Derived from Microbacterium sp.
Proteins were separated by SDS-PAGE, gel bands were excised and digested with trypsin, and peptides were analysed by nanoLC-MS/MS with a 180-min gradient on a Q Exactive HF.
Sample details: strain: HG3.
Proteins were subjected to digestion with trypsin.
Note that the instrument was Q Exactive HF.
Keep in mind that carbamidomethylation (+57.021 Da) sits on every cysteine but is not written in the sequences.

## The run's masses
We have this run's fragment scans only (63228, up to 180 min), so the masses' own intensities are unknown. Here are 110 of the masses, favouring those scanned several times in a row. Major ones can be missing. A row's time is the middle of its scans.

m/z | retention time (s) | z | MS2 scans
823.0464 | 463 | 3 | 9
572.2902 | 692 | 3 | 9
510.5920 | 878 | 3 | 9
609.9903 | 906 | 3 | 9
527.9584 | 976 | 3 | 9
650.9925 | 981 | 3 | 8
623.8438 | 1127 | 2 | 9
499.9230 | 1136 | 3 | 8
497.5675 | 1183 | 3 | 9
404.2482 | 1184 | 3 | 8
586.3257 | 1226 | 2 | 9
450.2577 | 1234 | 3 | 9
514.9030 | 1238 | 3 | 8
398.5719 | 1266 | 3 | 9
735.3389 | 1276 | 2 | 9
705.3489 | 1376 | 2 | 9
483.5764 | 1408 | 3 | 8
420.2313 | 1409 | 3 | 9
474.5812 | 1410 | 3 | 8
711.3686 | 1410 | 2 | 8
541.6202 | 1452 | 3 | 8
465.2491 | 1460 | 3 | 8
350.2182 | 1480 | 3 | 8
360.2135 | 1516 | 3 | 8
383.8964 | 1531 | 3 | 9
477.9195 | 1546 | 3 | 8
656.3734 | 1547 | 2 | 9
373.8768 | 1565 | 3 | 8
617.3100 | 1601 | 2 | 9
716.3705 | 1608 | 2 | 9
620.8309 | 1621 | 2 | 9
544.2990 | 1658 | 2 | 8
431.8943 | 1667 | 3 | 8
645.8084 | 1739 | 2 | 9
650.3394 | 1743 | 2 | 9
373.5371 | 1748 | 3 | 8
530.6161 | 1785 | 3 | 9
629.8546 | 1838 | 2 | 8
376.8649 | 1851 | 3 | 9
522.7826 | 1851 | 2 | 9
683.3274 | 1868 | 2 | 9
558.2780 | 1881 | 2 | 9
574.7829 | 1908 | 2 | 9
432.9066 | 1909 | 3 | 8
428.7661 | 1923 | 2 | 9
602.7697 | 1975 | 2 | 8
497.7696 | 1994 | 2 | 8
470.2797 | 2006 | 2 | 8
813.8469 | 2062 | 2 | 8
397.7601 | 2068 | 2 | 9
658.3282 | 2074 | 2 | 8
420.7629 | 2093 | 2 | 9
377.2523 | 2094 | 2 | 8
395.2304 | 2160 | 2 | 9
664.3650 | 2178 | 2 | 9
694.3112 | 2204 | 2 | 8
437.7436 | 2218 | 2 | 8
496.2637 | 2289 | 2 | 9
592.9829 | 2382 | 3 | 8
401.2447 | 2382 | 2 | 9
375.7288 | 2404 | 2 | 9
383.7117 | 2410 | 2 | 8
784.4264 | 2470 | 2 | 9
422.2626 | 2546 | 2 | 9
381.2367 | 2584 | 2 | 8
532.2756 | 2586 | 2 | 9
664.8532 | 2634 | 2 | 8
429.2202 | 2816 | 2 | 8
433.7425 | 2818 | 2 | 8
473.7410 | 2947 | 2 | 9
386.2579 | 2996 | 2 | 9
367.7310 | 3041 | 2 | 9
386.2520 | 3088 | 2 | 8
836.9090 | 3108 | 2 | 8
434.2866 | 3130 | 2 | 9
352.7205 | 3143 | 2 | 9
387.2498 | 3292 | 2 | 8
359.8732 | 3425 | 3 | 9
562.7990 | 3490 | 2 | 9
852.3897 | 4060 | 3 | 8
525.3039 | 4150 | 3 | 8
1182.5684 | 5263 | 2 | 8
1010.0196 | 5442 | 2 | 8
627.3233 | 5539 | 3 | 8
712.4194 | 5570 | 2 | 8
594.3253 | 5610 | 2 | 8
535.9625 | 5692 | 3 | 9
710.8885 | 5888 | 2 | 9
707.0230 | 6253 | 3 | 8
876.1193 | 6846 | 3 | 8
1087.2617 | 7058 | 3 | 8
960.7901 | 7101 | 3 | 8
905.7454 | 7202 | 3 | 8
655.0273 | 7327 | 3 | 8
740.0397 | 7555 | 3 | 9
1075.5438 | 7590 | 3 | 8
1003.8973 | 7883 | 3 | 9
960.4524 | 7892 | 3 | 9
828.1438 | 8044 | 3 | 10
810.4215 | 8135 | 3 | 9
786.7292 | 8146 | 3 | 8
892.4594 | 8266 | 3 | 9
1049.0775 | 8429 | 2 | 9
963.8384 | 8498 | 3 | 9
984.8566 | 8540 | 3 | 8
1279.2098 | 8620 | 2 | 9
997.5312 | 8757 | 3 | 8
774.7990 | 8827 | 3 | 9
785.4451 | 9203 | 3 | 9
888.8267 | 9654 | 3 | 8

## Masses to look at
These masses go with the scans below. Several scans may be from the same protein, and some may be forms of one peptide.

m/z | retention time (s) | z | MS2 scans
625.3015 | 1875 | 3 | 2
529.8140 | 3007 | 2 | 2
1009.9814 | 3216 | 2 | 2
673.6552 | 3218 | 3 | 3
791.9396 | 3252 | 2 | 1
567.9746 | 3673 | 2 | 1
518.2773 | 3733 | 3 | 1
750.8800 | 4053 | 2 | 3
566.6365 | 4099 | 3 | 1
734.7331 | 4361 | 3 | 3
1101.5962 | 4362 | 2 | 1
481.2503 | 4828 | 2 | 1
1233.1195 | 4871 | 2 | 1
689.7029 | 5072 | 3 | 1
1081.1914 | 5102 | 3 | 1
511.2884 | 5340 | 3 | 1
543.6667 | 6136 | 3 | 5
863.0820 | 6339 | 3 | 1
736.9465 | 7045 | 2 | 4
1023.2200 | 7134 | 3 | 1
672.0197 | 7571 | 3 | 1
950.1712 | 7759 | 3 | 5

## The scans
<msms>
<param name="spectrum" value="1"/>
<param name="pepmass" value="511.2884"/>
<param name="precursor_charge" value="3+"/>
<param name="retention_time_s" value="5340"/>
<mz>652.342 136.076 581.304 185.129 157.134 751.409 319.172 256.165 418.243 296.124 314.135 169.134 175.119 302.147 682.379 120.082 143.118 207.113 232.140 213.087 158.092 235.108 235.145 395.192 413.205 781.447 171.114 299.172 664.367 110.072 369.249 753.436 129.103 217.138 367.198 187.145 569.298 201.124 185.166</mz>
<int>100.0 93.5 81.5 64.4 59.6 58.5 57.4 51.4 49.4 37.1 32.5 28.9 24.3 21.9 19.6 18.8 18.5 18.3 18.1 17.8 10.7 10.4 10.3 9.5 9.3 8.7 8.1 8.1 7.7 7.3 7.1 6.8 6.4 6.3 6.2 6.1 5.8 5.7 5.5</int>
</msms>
Peak assignments: y1 +R = 175.119; y2 +G = 232.140; y3 +S = 319.172; y4 +V = 418.243; y5 +Y = 581.304; y6 +A = 652.342; y7 +V = 751.409; b2 +LA = 185.129; b3 +A = 256.165; b4 +L = 369.249; b7 +PDT = 682.379; b8 +V = 781.447; y1-NH3 = 158.092; y3-NH3 = 302.147; b7-H2O = 664.367; a2 = 157.134; internal VA-CO = 143.118; internal VA = 171.114; internal TV = 201.124; internal AY-CO = 207.113; internal PD = 213.087; internal AY = 235.108; internal PDT-H2O = 296.124; internal PDT = 314.135; internal PDTV = 413.205; Y immonium = 136.076
Suggested sequence: LAALPDTVVAYVSGR
Est. probability: 0.99

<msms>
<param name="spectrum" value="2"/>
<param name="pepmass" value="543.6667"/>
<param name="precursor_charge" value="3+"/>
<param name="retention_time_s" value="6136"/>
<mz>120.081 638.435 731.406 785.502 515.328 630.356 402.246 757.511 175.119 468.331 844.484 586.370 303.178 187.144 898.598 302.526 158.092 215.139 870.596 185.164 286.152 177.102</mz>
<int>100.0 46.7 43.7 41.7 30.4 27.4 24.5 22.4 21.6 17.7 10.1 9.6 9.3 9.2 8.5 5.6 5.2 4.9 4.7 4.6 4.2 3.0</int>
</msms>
Peak assignments: y1 +R = 175.119; y2 +Q = 303.178; y3 +V = 402.246; y4 +I = 515.328; y5 +D = 630.356; y6 +T = 731.406; y7 +L = 844.484; b4 = 468.331; b6 +LG = 638.435; b7 +F = 785.502; y1-NH3 = 158.092; y2-NH3 = 286.152; a7 = 757.511; internal LT-CO = 187.144; internal LT = 215.139; F immonium = 120.081
Suggested sequence: RLVVLGFLTDIVQR
Est. probability: 0.99

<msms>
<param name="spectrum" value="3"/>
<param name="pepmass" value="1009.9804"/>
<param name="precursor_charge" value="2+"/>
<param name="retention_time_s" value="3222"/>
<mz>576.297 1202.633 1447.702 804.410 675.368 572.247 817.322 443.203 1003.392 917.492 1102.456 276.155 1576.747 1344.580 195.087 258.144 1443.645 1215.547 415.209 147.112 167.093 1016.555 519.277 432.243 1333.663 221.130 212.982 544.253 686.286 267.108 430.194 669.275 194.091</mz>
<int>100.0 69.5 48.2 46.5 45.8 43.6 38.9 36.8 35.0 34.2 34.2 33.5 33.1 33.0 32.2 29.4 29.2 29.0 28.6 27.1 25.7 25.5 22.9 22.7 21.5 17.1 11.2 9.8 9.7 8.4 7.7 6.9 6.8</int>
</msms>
Peak assignments: y1 +K = 147.112; y2 +E = 276.155; y4 +GV = 432.243; y5 +S = 519.277; y6 +G = 576.297; y7 +V = 675.368; y8 +E = 804.410; y9 +I = 917.492; y10 +V = 1016.555; y12 +GE = 1202.633; y13 +M = 1333.663; y14 +N = 1447.702; y15 +E = 1576.747; b4 = 443.203; b5 +E = 572.247; b6 +N = 686.286; b7 +M = 817.322; b9 +GE = 1003.392; b10 +V = 1102.456; b11 +I = 1215.547; b12 +E = 1344.580; b13 +V = 1443.645; y2-H2O = 258.144; a2 = 221.130; a4 = 415.209; a5 = 544.253; internal GH-CO = 167.093; internal GH = 195.087; internal HE = 267.108
Suggested sequence: TFGHENMGEVIEVGSGVEK
Est. probability: 0.99

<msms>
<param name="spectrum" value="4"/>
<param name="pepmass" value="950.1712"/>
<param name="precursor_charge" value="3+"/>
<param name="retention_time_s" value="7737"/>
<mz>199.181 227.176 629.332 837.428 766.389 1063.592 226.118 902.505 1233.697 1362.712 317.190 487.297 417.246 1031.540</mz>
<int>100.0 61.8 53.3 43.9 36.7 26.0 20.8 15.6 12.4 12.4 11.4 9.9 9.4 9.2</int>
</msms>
Peak assignments: y3 +ELR = 417.246; y5 +PD = 629.332; y6 +H = 766.389; y7 +A = 837.428; y9 +LL = 1063.592; y11 +GI = 1233.697; b2 +II = 227.176; a2 = 199.181; internal PQ = 226.118
Suggested sequence: IINDPQTFVDETLEGILLAHPDELR
Est. probability: 0.90

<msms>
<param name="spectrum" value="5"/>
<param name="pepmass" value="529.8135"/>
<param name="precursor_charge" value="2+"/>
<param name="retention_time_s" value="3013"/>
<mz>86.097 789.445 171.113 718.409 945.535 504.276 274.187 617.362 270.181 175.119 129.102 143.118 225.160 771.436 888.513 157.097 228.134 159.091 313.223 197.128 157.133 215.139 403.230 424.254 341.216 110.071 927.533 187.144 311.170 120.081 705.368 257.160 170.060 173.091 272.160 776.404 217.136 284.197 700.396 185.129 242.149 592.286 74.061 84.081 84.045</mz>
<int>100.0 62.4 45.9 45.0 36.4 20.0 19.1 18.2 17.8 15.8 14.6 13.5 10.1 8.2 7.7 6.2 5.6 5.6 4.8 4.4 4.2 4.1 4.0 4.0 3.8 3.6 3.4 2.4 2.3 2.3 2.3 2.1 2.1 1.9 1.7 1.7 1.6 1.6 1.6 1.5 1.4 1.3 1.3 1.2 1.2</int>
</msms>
Peak assignments: y1 +R = 175.119; y2 +V = 274.187; y3 +E = 403.230; y4 +T = 504.276; y5 +L = 617.362; y6 +T = 718.409; y7 +A = 789.445; y8 +V = 888.513; y9 +G = 945.535; b2 +IG = 171.113; b3 +V = 270.181; b4 +A = 341.216; y2-NH3 = 257.160; y6-H2O = 700.396; y7-H2O = 771.436; y9-H2O = 927.533; b5-H2O = 424.254; a2 = 143.118; a4 = 313.223; internal GV-CO = 129.102; internal GV = 157.097; internal AT = 173.091; internal TL-CO = 187.144; internal TL-H2O = 197.128; internal TL = 215.139; internal GVA = 228.134; internal VAT = 272.160; T immonium = 74.061; E-H2O immonium = 84.045; L/I immonium = 86.097
Suggested sequence: IGVATLTEVR
Est. probability: 0.99
Probable second peptide in the scan: VALAIAMSGAR [z=2] - b3 = 284.197; y6 = 592.286; y7 = 705.368; y8 = 776.404

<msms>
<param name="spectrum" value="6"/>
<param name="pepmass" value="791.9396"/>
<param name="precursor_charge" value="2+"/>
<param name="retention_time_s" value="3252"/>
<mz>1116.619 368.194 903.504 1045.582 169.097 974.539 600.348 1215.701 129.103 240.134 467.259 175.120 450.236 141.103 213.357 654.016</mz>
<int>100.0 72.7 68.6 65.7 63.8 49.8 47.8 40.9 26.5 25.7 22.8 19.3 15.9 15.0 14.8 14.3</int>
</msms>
Peak assignments: y1 +R = 175.120; y5 = 600.348; y8 +GFV = 903.504; y9 +A = 974.539; y10 +A = 1045.582; y11 +A = 1116.619; y12 +V = 1215.701; b2 +PA = 169.097; b3 +A = 240.134; b4 +Q = 368.194; b5 +V = 467.259; b5-NH3 = 450.236; a2 = 141.103
Suggested sequence: PAAQVAAAGFVPVQTR
Est. probability: 0.99

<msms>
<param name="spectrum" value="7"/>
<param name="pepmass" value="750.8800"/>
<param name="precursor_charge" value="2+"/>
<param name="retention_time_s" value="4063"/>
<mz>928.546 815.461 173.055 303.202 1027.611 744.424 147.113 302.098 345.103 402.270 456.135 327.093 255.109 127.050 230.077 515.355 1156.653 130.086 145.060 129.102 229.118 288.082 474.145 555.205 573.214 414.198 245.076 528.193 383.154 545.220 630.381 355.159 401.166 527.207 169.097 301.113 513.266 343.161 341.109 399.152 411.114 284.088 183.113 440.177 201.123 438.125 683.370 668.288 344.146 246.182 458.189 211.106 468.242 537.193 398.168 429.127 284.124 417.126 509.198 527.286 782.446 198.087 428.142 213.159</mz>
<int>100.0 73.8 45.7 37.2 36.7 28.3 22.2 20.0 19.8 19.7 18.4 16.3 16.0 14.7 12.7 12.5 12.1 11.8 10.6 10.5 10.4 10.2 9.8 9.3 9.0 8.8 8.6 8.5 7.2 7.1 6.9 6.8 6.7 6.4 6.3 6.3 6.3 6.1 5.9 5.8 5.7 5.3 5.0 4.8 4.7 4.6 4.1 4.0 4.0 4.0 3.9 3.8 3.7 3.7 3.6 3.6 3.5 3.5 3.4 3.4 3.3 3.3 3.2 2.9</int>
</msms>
Peak assignments: y1 +K = 147.113; y2 +V = 246.182; y3 +G = 303.202; y4 +V = 402.270; y5 +L = 515.355; y6 +D = 630.381; y7 +N = 744.424; y8 +A = 815.461; y9 +L = 928.546; y10 +V = 1027.611; y11 +E = 1156.653; b2 +GD = 173.055; b3 +G = 230.077; b4 +D = 345.103; b5 +E = 474.145; b6 +V = 573.214; y1-H2O = 129.102; y1-NH3 = 130.086; b4-H2O = 327.093; b5-H2O = 456.135; b6-H2O = 555.205; b7-H2O = 668.288; a2 = 145.060; a6 = 545.220; internal EV-CO = 201.123; internal EV-H2O = 211.106; internal VL = 213.159; internal EV = 229.118; internal DE = 245.076; internal GDE-H2O = 284.088; internal DGD = 288.082; internal AND = 301.113; internal GDE = 302.098; internal NDL = 343.161; internal DEV = 344.146; internal GDEV = 401.166; internal LAND = 414.198; internal DGDE = 417.126
Suggested sequence: GDGDEVLANDLVGVK
Est. probability: 0.99

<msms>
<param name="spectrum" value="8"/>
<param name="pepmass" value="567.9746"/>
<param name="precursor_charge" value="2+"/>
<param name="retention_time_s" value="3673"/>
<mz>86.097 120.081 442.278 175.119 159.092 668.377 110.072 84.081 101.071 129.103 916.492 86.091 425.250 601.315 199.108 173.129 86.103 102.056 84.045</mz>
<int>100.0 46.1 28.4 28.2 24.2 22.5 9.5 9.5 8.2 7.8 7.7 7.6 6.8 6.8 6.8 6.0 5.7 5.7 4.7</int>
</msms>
Peak assignments: no assignments
Suggested sequence: no confident match

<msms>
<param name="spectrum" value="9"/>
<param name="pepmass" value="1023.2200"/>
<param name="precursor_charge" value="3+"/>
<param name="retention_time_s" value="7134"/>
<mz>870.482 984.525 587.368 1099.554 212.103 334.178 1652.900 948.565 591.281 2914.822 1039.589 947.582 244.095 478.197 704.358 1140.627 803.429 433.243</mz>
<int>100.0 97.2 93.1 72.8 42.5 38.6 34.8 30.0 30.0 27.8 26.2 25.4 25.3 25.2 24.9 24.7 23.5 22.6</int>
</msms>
Peak assignments: y4 = 587.368; y7 +PAD = 870.482; y8 +N = 984.525; y9 +D = 1099.554; b6 = 591.281; b7 +L = 704.358; b8 +V = 803.429; internal NP = 212.103; internal GYL = 334.178; internal GYLV = 433.243
Suggested sequence: LAADGYLVVAADRVPGLTALDNPADILWR via the M+2 peak
Est. probability: 0.90

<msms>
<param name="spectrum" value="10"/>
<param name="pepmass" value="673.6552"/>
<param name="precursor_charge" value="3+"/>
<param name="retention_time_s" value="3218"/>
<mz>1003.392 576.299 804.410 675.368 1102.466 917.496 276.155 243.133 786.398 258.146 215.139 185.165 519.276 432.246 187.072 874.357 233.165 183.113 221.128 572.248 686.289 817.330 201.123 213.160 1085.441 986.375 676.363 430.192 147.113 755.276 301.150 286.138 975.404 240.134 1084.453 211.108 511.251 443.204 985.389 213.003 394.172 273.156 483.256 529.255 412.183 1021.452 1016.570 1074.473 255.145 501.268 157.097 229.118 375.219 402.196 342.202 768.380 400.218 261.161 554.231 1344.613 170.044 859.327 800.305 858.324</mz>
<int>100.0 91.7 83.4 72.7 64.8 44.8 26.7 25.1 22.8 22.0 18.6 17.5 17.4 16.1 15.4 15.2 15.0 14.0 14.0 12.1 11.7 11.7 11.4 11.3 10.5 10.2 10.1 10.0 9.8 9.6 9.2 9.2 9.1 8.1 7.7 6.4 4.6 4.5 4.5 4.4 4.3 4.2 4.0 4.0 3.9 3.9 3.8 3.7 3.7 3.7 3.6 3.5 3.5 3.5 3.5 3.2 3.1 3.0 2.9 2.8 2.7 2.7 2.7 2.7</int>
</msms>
The same neutral mass as scan 3, in a different charge state and at about the same time. Shared peaks include that scan's y2, y4, y5, y6, y7, y8, y9 and y10.
Peak assignments: y1 +K = 147.113; y2 +E = 276.155; y3 +V = 375.219; y4 +G = 432.246; y5 +S = 519.276; y6 +G = 576.299; y7 +V = 675.368; y8 +E = 804.410; y9 +I = 917.496; y10 +V = 1016.570; b4 = 443.204; b5 +E = 572.248; b6 +N = 686.289; b7 +M = 817.330; b8 +G = 874.357; b9 +E = 1003.392; b10 +V = 1102.466; y2-H2O = 258.146; y5-H2O = 501.268; y8-H2O = 786.398; b5-H2O = 554.231; b7-NH3 = 800.305; b9-H2O = 985.389; b9-NH3 = 986.375; b10-H2O = 1084.453; b10-NH3 = 1085.441; a2 = 221.128; a9 = 975.404; a10 = 1074.473; internal VG = 157.097; internal VI-CO = 185.165; internal GE = 187.072; internal EV-CO = 201.123; internal EV-H2O = 211.108; internal VI = 213.160; internal IE-CO = 215.139; internal EV = 229.118; internal IE = 243.133; internal GEV = 286.138; internal VGSG = 301.150; internal EVI = 342.202
Suggested sequence: TFGHENMGEVIEVGSGVEK
Est. probability: 0.99

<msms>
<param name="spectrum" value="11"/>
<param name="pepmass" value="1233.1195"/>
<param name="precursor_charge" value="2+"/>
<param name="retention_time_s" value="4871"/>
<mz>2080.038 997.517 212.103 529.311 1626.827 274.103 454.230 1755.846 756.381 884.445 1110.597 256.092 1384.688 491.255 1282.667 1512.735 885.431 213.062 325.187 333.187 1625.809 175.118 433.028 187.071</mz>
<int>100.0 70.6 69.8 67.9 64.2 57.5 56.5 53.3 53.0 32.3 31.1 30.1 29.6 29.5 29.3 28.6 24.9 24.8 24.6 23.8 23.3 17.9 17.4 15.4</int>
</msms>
Peak assignments: y1 +R = 175.118; y3 +TG = 333.187; y5 +SA = 491.255; y11 = 997.517; y12 +I = 1110.597; y16 = 1512.735; y17 +I = 1625.809; b2 +AD = 187.071; b3 +S = 274.103; b3-H2O = 256.092; internal PN = 212.103; internal IPN = 325.187; internal PNLE = 454.230
Suggested sequence: ADSIPNLEIETGDILGAGHASATGR
Est. probability: 0.99

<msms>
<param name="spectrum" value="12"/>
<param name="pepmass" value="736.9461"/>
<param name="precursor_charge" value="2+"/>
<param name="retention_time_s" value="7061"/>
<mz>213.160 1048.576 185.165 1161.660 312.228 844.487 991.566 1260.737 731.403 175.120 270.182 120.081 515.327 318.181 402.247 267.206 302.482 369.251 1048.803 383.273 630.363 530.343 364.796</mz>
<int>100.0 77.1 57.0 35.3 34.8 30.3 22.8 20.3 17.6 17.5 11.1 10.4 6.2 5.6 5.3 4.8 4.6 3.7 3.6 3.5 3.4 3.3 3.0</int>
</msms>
Compared with scan 2, this peptide measures about 156.10 Da lighter. Shared peaks include scan 2's y1, y3, y4, y5, y6 and y7. Shifted by that mass: scan 2's b4 to 312.228 (b3 here).
Peak assignments: y1 +R = 175.120; y3 +VQ = 402.247; y4 +I = 515.327; y5 +D = 630.363; y6 +T = 731.403; y7 +L = 844.487; y8 +F = 991.566; y9 +G = 1048.576; y10 +L = 1161.660; y11 +V = 1260.737; b2 +LV = 213.160; b3 +V = 312.228; a2 = 185.165; internal VLG = 270.182; internal LGF = 318.181; internal VVLG = 369.251; F immonium = 120.081
Suggested sequence: LVVLGFLTDIVQR
Est. probability: 0.99

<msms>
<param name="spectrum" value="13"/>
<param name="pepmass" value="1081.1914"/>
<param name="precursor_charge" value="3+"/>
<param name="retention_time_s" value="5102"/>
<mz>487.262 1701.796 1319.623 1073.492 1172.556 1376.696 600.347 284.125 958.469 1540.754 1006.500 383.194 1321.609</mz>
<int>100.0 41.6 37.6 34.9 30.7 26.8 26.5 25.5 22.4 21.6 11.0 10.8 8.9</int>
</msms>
Peak assignments: y5 = 487.262; y6 +I = 600.347; y9 +QDD = 958.469; y10 +D = 1073.492; y11 +V = 1172.556; y12 +F = 1319.623; y16 = 1701.796; b9 = 1006.500; b13 = 1376.696; internal PDA = 284.125; internal PDAV = 383.194
Suggested sequence: HERDQVVAALAADYPDAVFVDQDDIPGTGR via the M+1 peak
Est. probability: 0.90

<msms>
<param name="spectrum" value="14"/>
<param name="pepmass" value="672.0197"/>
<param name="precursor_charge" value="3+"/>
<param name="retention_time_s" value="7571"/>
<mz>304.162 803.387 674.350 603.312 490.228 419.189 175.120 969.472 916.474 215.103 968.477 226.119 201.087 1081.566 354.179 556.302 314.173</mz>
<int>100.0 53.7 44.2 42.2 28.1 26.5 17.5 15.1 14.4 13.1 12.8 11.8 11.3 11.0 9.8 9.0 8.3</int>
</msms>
Peak assignments: y1 +R = 175.120; y2 +E = 304.162; y3 +D = 419.189; y4 +A = 490.228; y5 +L = 603.312; y6 +A = 674.350; y7 +E = 803.387; y8 +L = 916.474; b2 +VD = 215.103; internal AE = 201.087; internal PQ = 226.119; internal IAE = 314.173; internal PQQ = 354.179
Suggested sequence: VDTPQQIAELLEALADER via the M+3 peak
Est. probability: 0.98

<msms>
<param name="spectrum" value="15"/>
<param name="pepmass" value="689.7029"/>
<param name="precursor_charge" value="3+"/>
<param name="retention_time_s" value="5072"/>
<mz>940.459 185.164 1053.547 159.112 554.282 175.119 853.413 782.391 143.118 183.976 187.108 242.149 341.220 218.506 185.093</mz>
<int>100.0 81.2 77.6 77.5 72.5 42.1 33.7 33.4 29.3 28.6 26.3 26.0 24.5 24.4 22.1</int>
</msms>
Peak assignments: y1 +R = 175.119; y6 = 554.282; y8 +DL = 782.391; y10 +SA = 940.459; y11 +L = 1053.547; b3 +VLQ = 341.220; a2 = 185.164; internal LQ = 242.149
Suggested sequence: VLQIAADGFVLSADLGGGHAR
Est. probability: 0.90

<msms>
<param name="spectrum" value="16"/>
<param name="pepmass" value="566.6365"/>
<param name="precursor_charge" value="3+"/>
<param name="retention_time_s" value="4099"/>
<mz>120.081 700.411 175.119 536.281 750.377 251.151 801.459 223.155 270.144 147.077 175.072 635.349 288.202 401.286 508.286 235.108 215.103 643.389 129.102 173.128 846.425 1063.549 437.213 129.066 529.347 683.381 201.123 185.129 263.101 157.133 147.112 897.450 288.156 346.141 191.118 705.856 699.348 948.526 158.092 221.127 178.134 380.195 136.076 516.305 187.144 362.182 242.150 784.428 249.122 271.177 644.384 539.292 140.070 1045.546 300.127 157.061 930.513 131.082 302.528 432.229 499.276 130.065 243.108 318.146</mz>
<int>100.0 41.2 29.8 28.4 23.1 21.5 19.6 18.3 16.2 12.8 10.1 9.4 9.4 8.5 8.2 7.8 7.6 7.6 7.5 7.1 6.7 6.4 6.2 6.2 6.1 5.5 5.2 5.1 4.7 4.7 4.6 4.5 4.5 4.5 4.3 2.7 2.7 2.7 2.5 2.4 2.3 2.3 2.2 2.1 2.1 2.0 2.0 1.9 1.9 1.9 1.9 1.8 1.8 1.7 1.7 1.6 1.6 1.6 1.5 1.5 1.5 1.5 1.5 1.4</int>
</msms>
Peak assignments: y1 +R = 175.119; y2 +L = 288.202; y3 +L = 401.286; y4 +Q = 529.347; y5 +N = 643.389; y6 +G = 700.411; y7 +T = 801.459; y8 +F = 948.526; y9 +D = 1063.549; b2 +HI = 251.151; b3 +E = 380.195; b4 +G = 437.213; b5 +V = 536.281; b6 +V = 635.349; b7 +D = 750.377; b8 +F = 897.450; b13++ = 705.856; y1-NH3 = 158.092; y2-NH3 = 271.177; y6-NH3 = 683.381; y7-NH3 = 784.428; y8-H2O = 930.513; y9-H2O = 1045.546; b3-H2O = 362.182; a2 = 223.155; a5 = 508.286; internal VD = 215.103; internal FT-CO = 221.127; internal DF-CO = 235.108; internal QL = 242.150; internal NQ = 243.108; internal FT = 249.122; internal DF = 263.101; F immonium = 120.081
Suggested sequence: HIEGVVDFTGNQLLR
Est. probability: 0.99

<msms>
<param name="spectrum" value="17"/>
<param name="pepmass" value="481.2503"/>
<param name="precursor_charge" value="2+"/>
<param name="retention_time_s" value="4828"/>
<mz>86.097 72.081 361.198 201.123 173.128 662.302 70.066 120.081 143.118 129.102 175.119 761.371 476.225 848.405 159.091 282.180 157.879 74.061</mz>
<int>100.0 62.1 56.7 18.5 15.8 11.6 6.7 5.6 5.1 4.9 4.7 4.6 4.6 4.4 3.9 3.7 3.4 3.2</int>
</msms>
Peak assignments: y1 +R = 175.119; y2 +W = 361.198; y3 +D = 476.225; y4 +W = 662.302; y5 +V = 761.371; y6 +S = 848.405; b2 +LS = 201.123; b3-H2O = 282.180; a2 = 173.128; V immonium = 72.081; L/I immonium = 86.097; W immonium = 159.091
Suggested sequence: LSVWDWR
Est. probability: 0.99

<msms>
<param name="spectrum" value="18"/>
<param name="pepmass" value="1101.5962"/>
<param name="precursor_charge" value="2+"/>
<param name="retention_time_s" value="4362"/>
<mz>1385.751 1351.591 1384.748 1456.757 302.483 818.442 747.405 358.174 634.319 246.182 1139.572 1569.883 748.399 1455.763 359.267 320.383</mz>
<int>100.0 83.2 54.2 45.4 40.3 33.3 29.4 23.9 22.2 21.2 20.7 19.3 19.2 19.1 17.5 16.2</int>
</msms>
Peak assignments: y2 +VK = 246.182; y3 +L = 359.267; y12 = 1384.748; b4 = 358.174; b6 +YL = 634.319; b7 +L = 747.405; b8 +A = 818.442
Suggested sequence: KGGDYLLAPTHEEAFTLLVK
Est. probability: 0.90

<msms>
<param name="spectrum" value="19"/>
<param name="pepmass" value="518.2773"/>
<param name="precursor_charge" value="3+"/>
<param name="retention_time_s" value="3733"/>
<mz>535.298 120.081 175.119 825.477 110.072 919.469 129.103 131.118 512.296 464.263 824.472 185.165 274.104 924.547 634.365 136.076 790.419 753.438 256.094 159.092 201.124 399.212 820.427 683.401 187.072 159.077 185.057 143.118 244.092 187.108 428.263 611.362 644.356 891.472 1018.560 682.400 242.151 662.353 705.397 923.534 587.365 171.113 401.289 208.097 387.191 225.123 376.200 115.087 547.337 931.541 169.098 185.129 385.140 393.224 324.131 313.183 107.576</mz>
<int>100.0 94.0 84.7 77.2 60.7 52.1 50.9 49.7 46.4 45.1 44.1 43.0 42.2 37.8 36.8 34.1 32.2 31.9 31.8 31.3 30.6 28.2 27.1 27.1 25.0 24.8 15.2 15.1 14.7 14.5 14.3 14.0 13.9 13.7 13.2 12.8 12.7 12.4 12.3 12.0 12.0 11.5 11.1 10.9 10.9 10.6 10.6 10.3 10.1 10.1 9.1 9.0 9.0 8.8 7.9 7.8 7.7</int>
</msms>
Peak assignments: y1 +R = 175.119; y3 +FA = 393.224; y4 +A = 464.263; y5 +A = 535.298; y6 +V = 634.365; y8 +GE = 820.427; y9 +A = 891.472; b4 = 428.263; b6 +FS = 662.353; b8 +AG = 790.419; b9 +E = 919.469; y3-NH3 = 376.200; b6-H2O = 644.356; F immonium = 120.081
Suggested sequence: RSALFSAGEVAAFAR
Est. probability: 0.99
Probable second peptide in the scan: IQDSALVAAAVLSHR [z=3] - b2 = 242.151; y3 = 399.212; y4 = 512.296; y5 = 611.362; y6 = 682.400; y7 = 753.438; y8 = 824.472

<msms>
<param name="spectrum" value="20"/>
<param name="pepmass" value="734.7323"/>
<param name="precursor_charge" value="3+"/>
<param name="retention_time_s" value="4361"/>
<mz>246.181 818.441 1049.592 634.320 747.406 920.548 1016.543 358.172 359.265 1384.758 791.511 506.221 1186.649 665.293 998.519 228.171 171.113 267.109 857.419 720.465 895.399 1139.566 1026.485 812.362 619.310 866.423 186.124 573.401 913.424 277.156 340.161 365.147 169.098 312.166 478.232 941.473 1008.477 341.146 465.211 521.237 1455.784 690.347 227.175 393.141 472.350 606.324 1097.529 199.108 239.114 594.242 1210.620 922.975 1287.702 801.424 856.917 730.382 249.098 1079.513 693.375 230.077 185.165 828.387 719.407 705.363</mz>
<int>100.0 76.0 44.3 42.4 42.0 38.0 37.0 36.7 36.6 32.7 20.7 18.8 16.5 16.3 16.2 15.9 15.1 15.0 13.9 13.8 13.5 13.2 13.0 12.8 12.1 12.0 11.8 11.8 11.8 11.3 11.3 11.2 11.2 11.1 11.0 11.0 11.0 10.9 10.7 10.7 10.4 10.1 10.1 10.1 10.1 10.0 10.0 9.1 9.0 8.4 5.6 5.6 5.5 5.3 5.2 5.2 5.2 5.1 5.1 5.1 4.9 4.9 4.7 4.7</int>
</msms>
The same neutral mass as scan 18, in a different charge state and at about the same time. The peaks in common include scan 18's b4, b6, b7, b8, y2, y3 and y12.
Peak assignments: y2 +VK = 246.181; y3 +L = 359.265; y4 +L = 472.350; y5 +T = 573.401; y6 +F = 720.465; y7 +A = 791.511; y8 +E = 920.548; y9 +E = 1049.592; y10 +H = 1186.649; y11 +T = 1287.702; y12 +P = 1384.758; y13 +A = 1455.784; b2 +KG = 186.124; b4 +GD = 358.172; b5 +Y = 521.237; b6 +L = 634.320; b7 +L = 747.406; b8 +A = 818.441; b10 +PT = 1016.543; y2-H2O = 228.171; b2-NH3 = 169.098; b4-H2O = 340.161; b4-NH3 = 341.146; b7-NH3 = 730.382; b8-NH3 = 801.424; b16-H2O++ = 856.917; b16-NH3++ = 857.419; a6 = 606.324; a7 = 719.407; internal PT-CO = 171.113; internal PT = 199.108; internal LL = 227.175; internal GGD = 230.077; internal TH = 239.114; internal HE-H2O = 249.098; internal HE = 267.109; internal YL = 277.156; internal GGDY = 393.141; internal PTHE = 465.211; internal PTHEEA = 665.293
Suggested sequence: KGGDYLLAPTHEEAFTLLVK
Est. probability: 0.99

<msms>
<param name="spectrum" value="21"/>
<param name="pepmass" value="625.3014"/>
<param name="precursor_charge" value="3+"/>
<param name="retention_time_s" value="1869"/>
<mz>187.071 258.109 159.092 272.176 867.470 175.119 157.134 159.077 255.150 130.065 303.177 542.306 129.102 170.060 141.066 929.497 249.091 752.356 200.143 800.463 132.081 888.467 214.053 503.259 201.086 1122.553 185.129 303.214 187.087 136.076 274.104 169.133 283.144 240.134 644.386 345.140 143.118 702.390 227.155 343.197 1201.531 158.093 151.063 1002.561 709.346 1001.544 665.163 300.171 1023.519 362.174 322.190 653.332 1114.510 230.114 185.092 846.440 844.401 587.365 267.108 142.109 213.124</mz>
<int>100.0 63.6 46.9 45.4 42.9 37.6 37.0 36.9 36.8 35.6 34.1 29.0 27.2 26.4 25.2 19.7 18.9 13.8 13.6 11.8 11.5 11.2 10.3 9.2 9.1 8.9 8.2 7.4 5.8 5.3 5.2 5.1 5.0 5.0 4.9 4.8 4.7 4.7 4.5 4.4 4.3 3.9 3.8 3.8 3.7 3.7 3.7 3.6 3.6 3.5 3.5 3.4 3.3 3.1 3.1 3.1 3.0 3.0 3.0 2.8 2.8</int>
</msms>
Peak assignments: y1 +R = 175.119; y2 +Q = 303.177; y4 +AE = 503.259; y13++ = 752.356; b2 +GE = 187.071; b3 +A = 258.109; y1-NH3 = 158.093; a2 = 159.077; a3 = 230.114; internal SGE = 274.104
Suggested sequence: GEAISGEEAERLEAEQR
Est. probability: 0.90

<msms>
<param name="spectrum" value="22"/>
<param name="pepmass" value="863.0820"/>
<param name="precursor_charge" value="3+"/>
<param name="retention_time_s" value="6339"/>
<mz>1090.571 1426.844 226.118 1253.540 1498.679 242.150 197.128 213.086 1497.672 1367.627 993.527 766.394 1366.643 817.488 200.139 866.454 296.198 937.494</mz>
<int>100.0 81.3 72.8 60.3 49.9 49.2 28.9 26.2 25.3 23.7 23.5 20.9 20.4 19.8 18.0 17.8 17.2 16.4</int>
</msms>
Peak assignments: y7 = 766.394; y10 +GAV = 993.527; y11 +P = 1090.571; b2 +PD = 213.086; b11 = 1253.540; b12 +L = 1366.643; b13 +M = 1497.672; internal PGA = 226.118
Suggested sequence: PDTTFRFDASDLMPGAVGAGTFWK
Est. probability: 0.90

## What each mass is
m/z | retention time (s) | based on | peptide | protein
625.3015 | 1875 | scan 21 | GEAISGEEAERLEAEQR | -
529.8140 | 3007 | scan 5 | IGVATLTEVR | -
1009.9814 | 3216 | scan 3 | TFGHENMGEVIEVGSGVEK | -
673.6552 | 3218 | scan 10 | TFGHENMGEVIEVGSGVEK | -
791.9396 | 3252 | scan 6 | PAAQVAAAGFVPVQTR | sufD
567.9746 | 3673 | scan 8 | no label | -
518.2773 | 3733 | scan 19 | RSALFSAGEVAAFAR | -
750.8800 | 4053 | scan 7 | GDGDEVLANDLVGVK | -
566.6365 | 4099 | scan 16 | HIEGVVDFTGNQLLR | -
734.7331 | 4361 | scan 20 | KGGDYLLAPTHEEAFTLLVK | -
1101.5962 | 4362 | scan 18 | KGGDYLLAPTHEEAFTLLVK | -
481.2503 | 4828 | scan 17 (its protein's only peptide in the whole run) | LSVWDWR | GNAT family N-acetyltransferase (A0ACD4B907) (rests on one peptide)
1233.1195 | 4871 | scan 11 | ADSIPNLEIETGDILGAGHASATGR | sufD
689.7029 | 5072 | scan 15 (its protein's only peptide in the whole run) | VLQIAADGFVLSADLGGGHAR | ROK family transcriptional regulator (A0ACD4B1Y2) (rests on one peptide)
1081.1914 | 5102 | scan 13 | HERDQVVAALAADYPDAVFVDQDDIPGTGR via the M+1 peak | -
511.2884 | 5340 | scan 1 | LAALPDTVVAYVSGR | otsB
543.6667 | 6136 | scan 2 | RLVVLGFLTDIVQR | sufD
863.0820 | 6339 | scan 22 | PDTTFRFDASDLMPGAVGAGTFWK | -
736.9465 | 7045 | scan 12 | LVVLGFLTDIVQR | sufD
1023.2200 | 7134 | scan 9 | LAADGYLVVAADRVPGLTALDNPADILWR via the M+2 peak | -
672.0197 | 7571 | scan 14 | VDTPQQIAELLEALADER via the M+3 peak | otsB
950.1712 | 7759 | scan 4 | IINDPQTFVDETLEGILLAHPDELR | -

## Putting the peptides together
- Scans 1 and 14: 2 peptides of Trehalose 6-phosphate phosphatase (otsB, A0AAD3X4K7, Microbacterium maritypicum). These scans cover residues 56-70 and 243-260 of its 265 residues.
- Scans 2, 6, 11 and 12: 4 peptides of Fe-S cluster assembly protein SufD (sufD, A0AAJ6AR92, Microbacterium maritypicum). These scans cover residues 24-39, 324-348 and 369-382 of its 405 residues.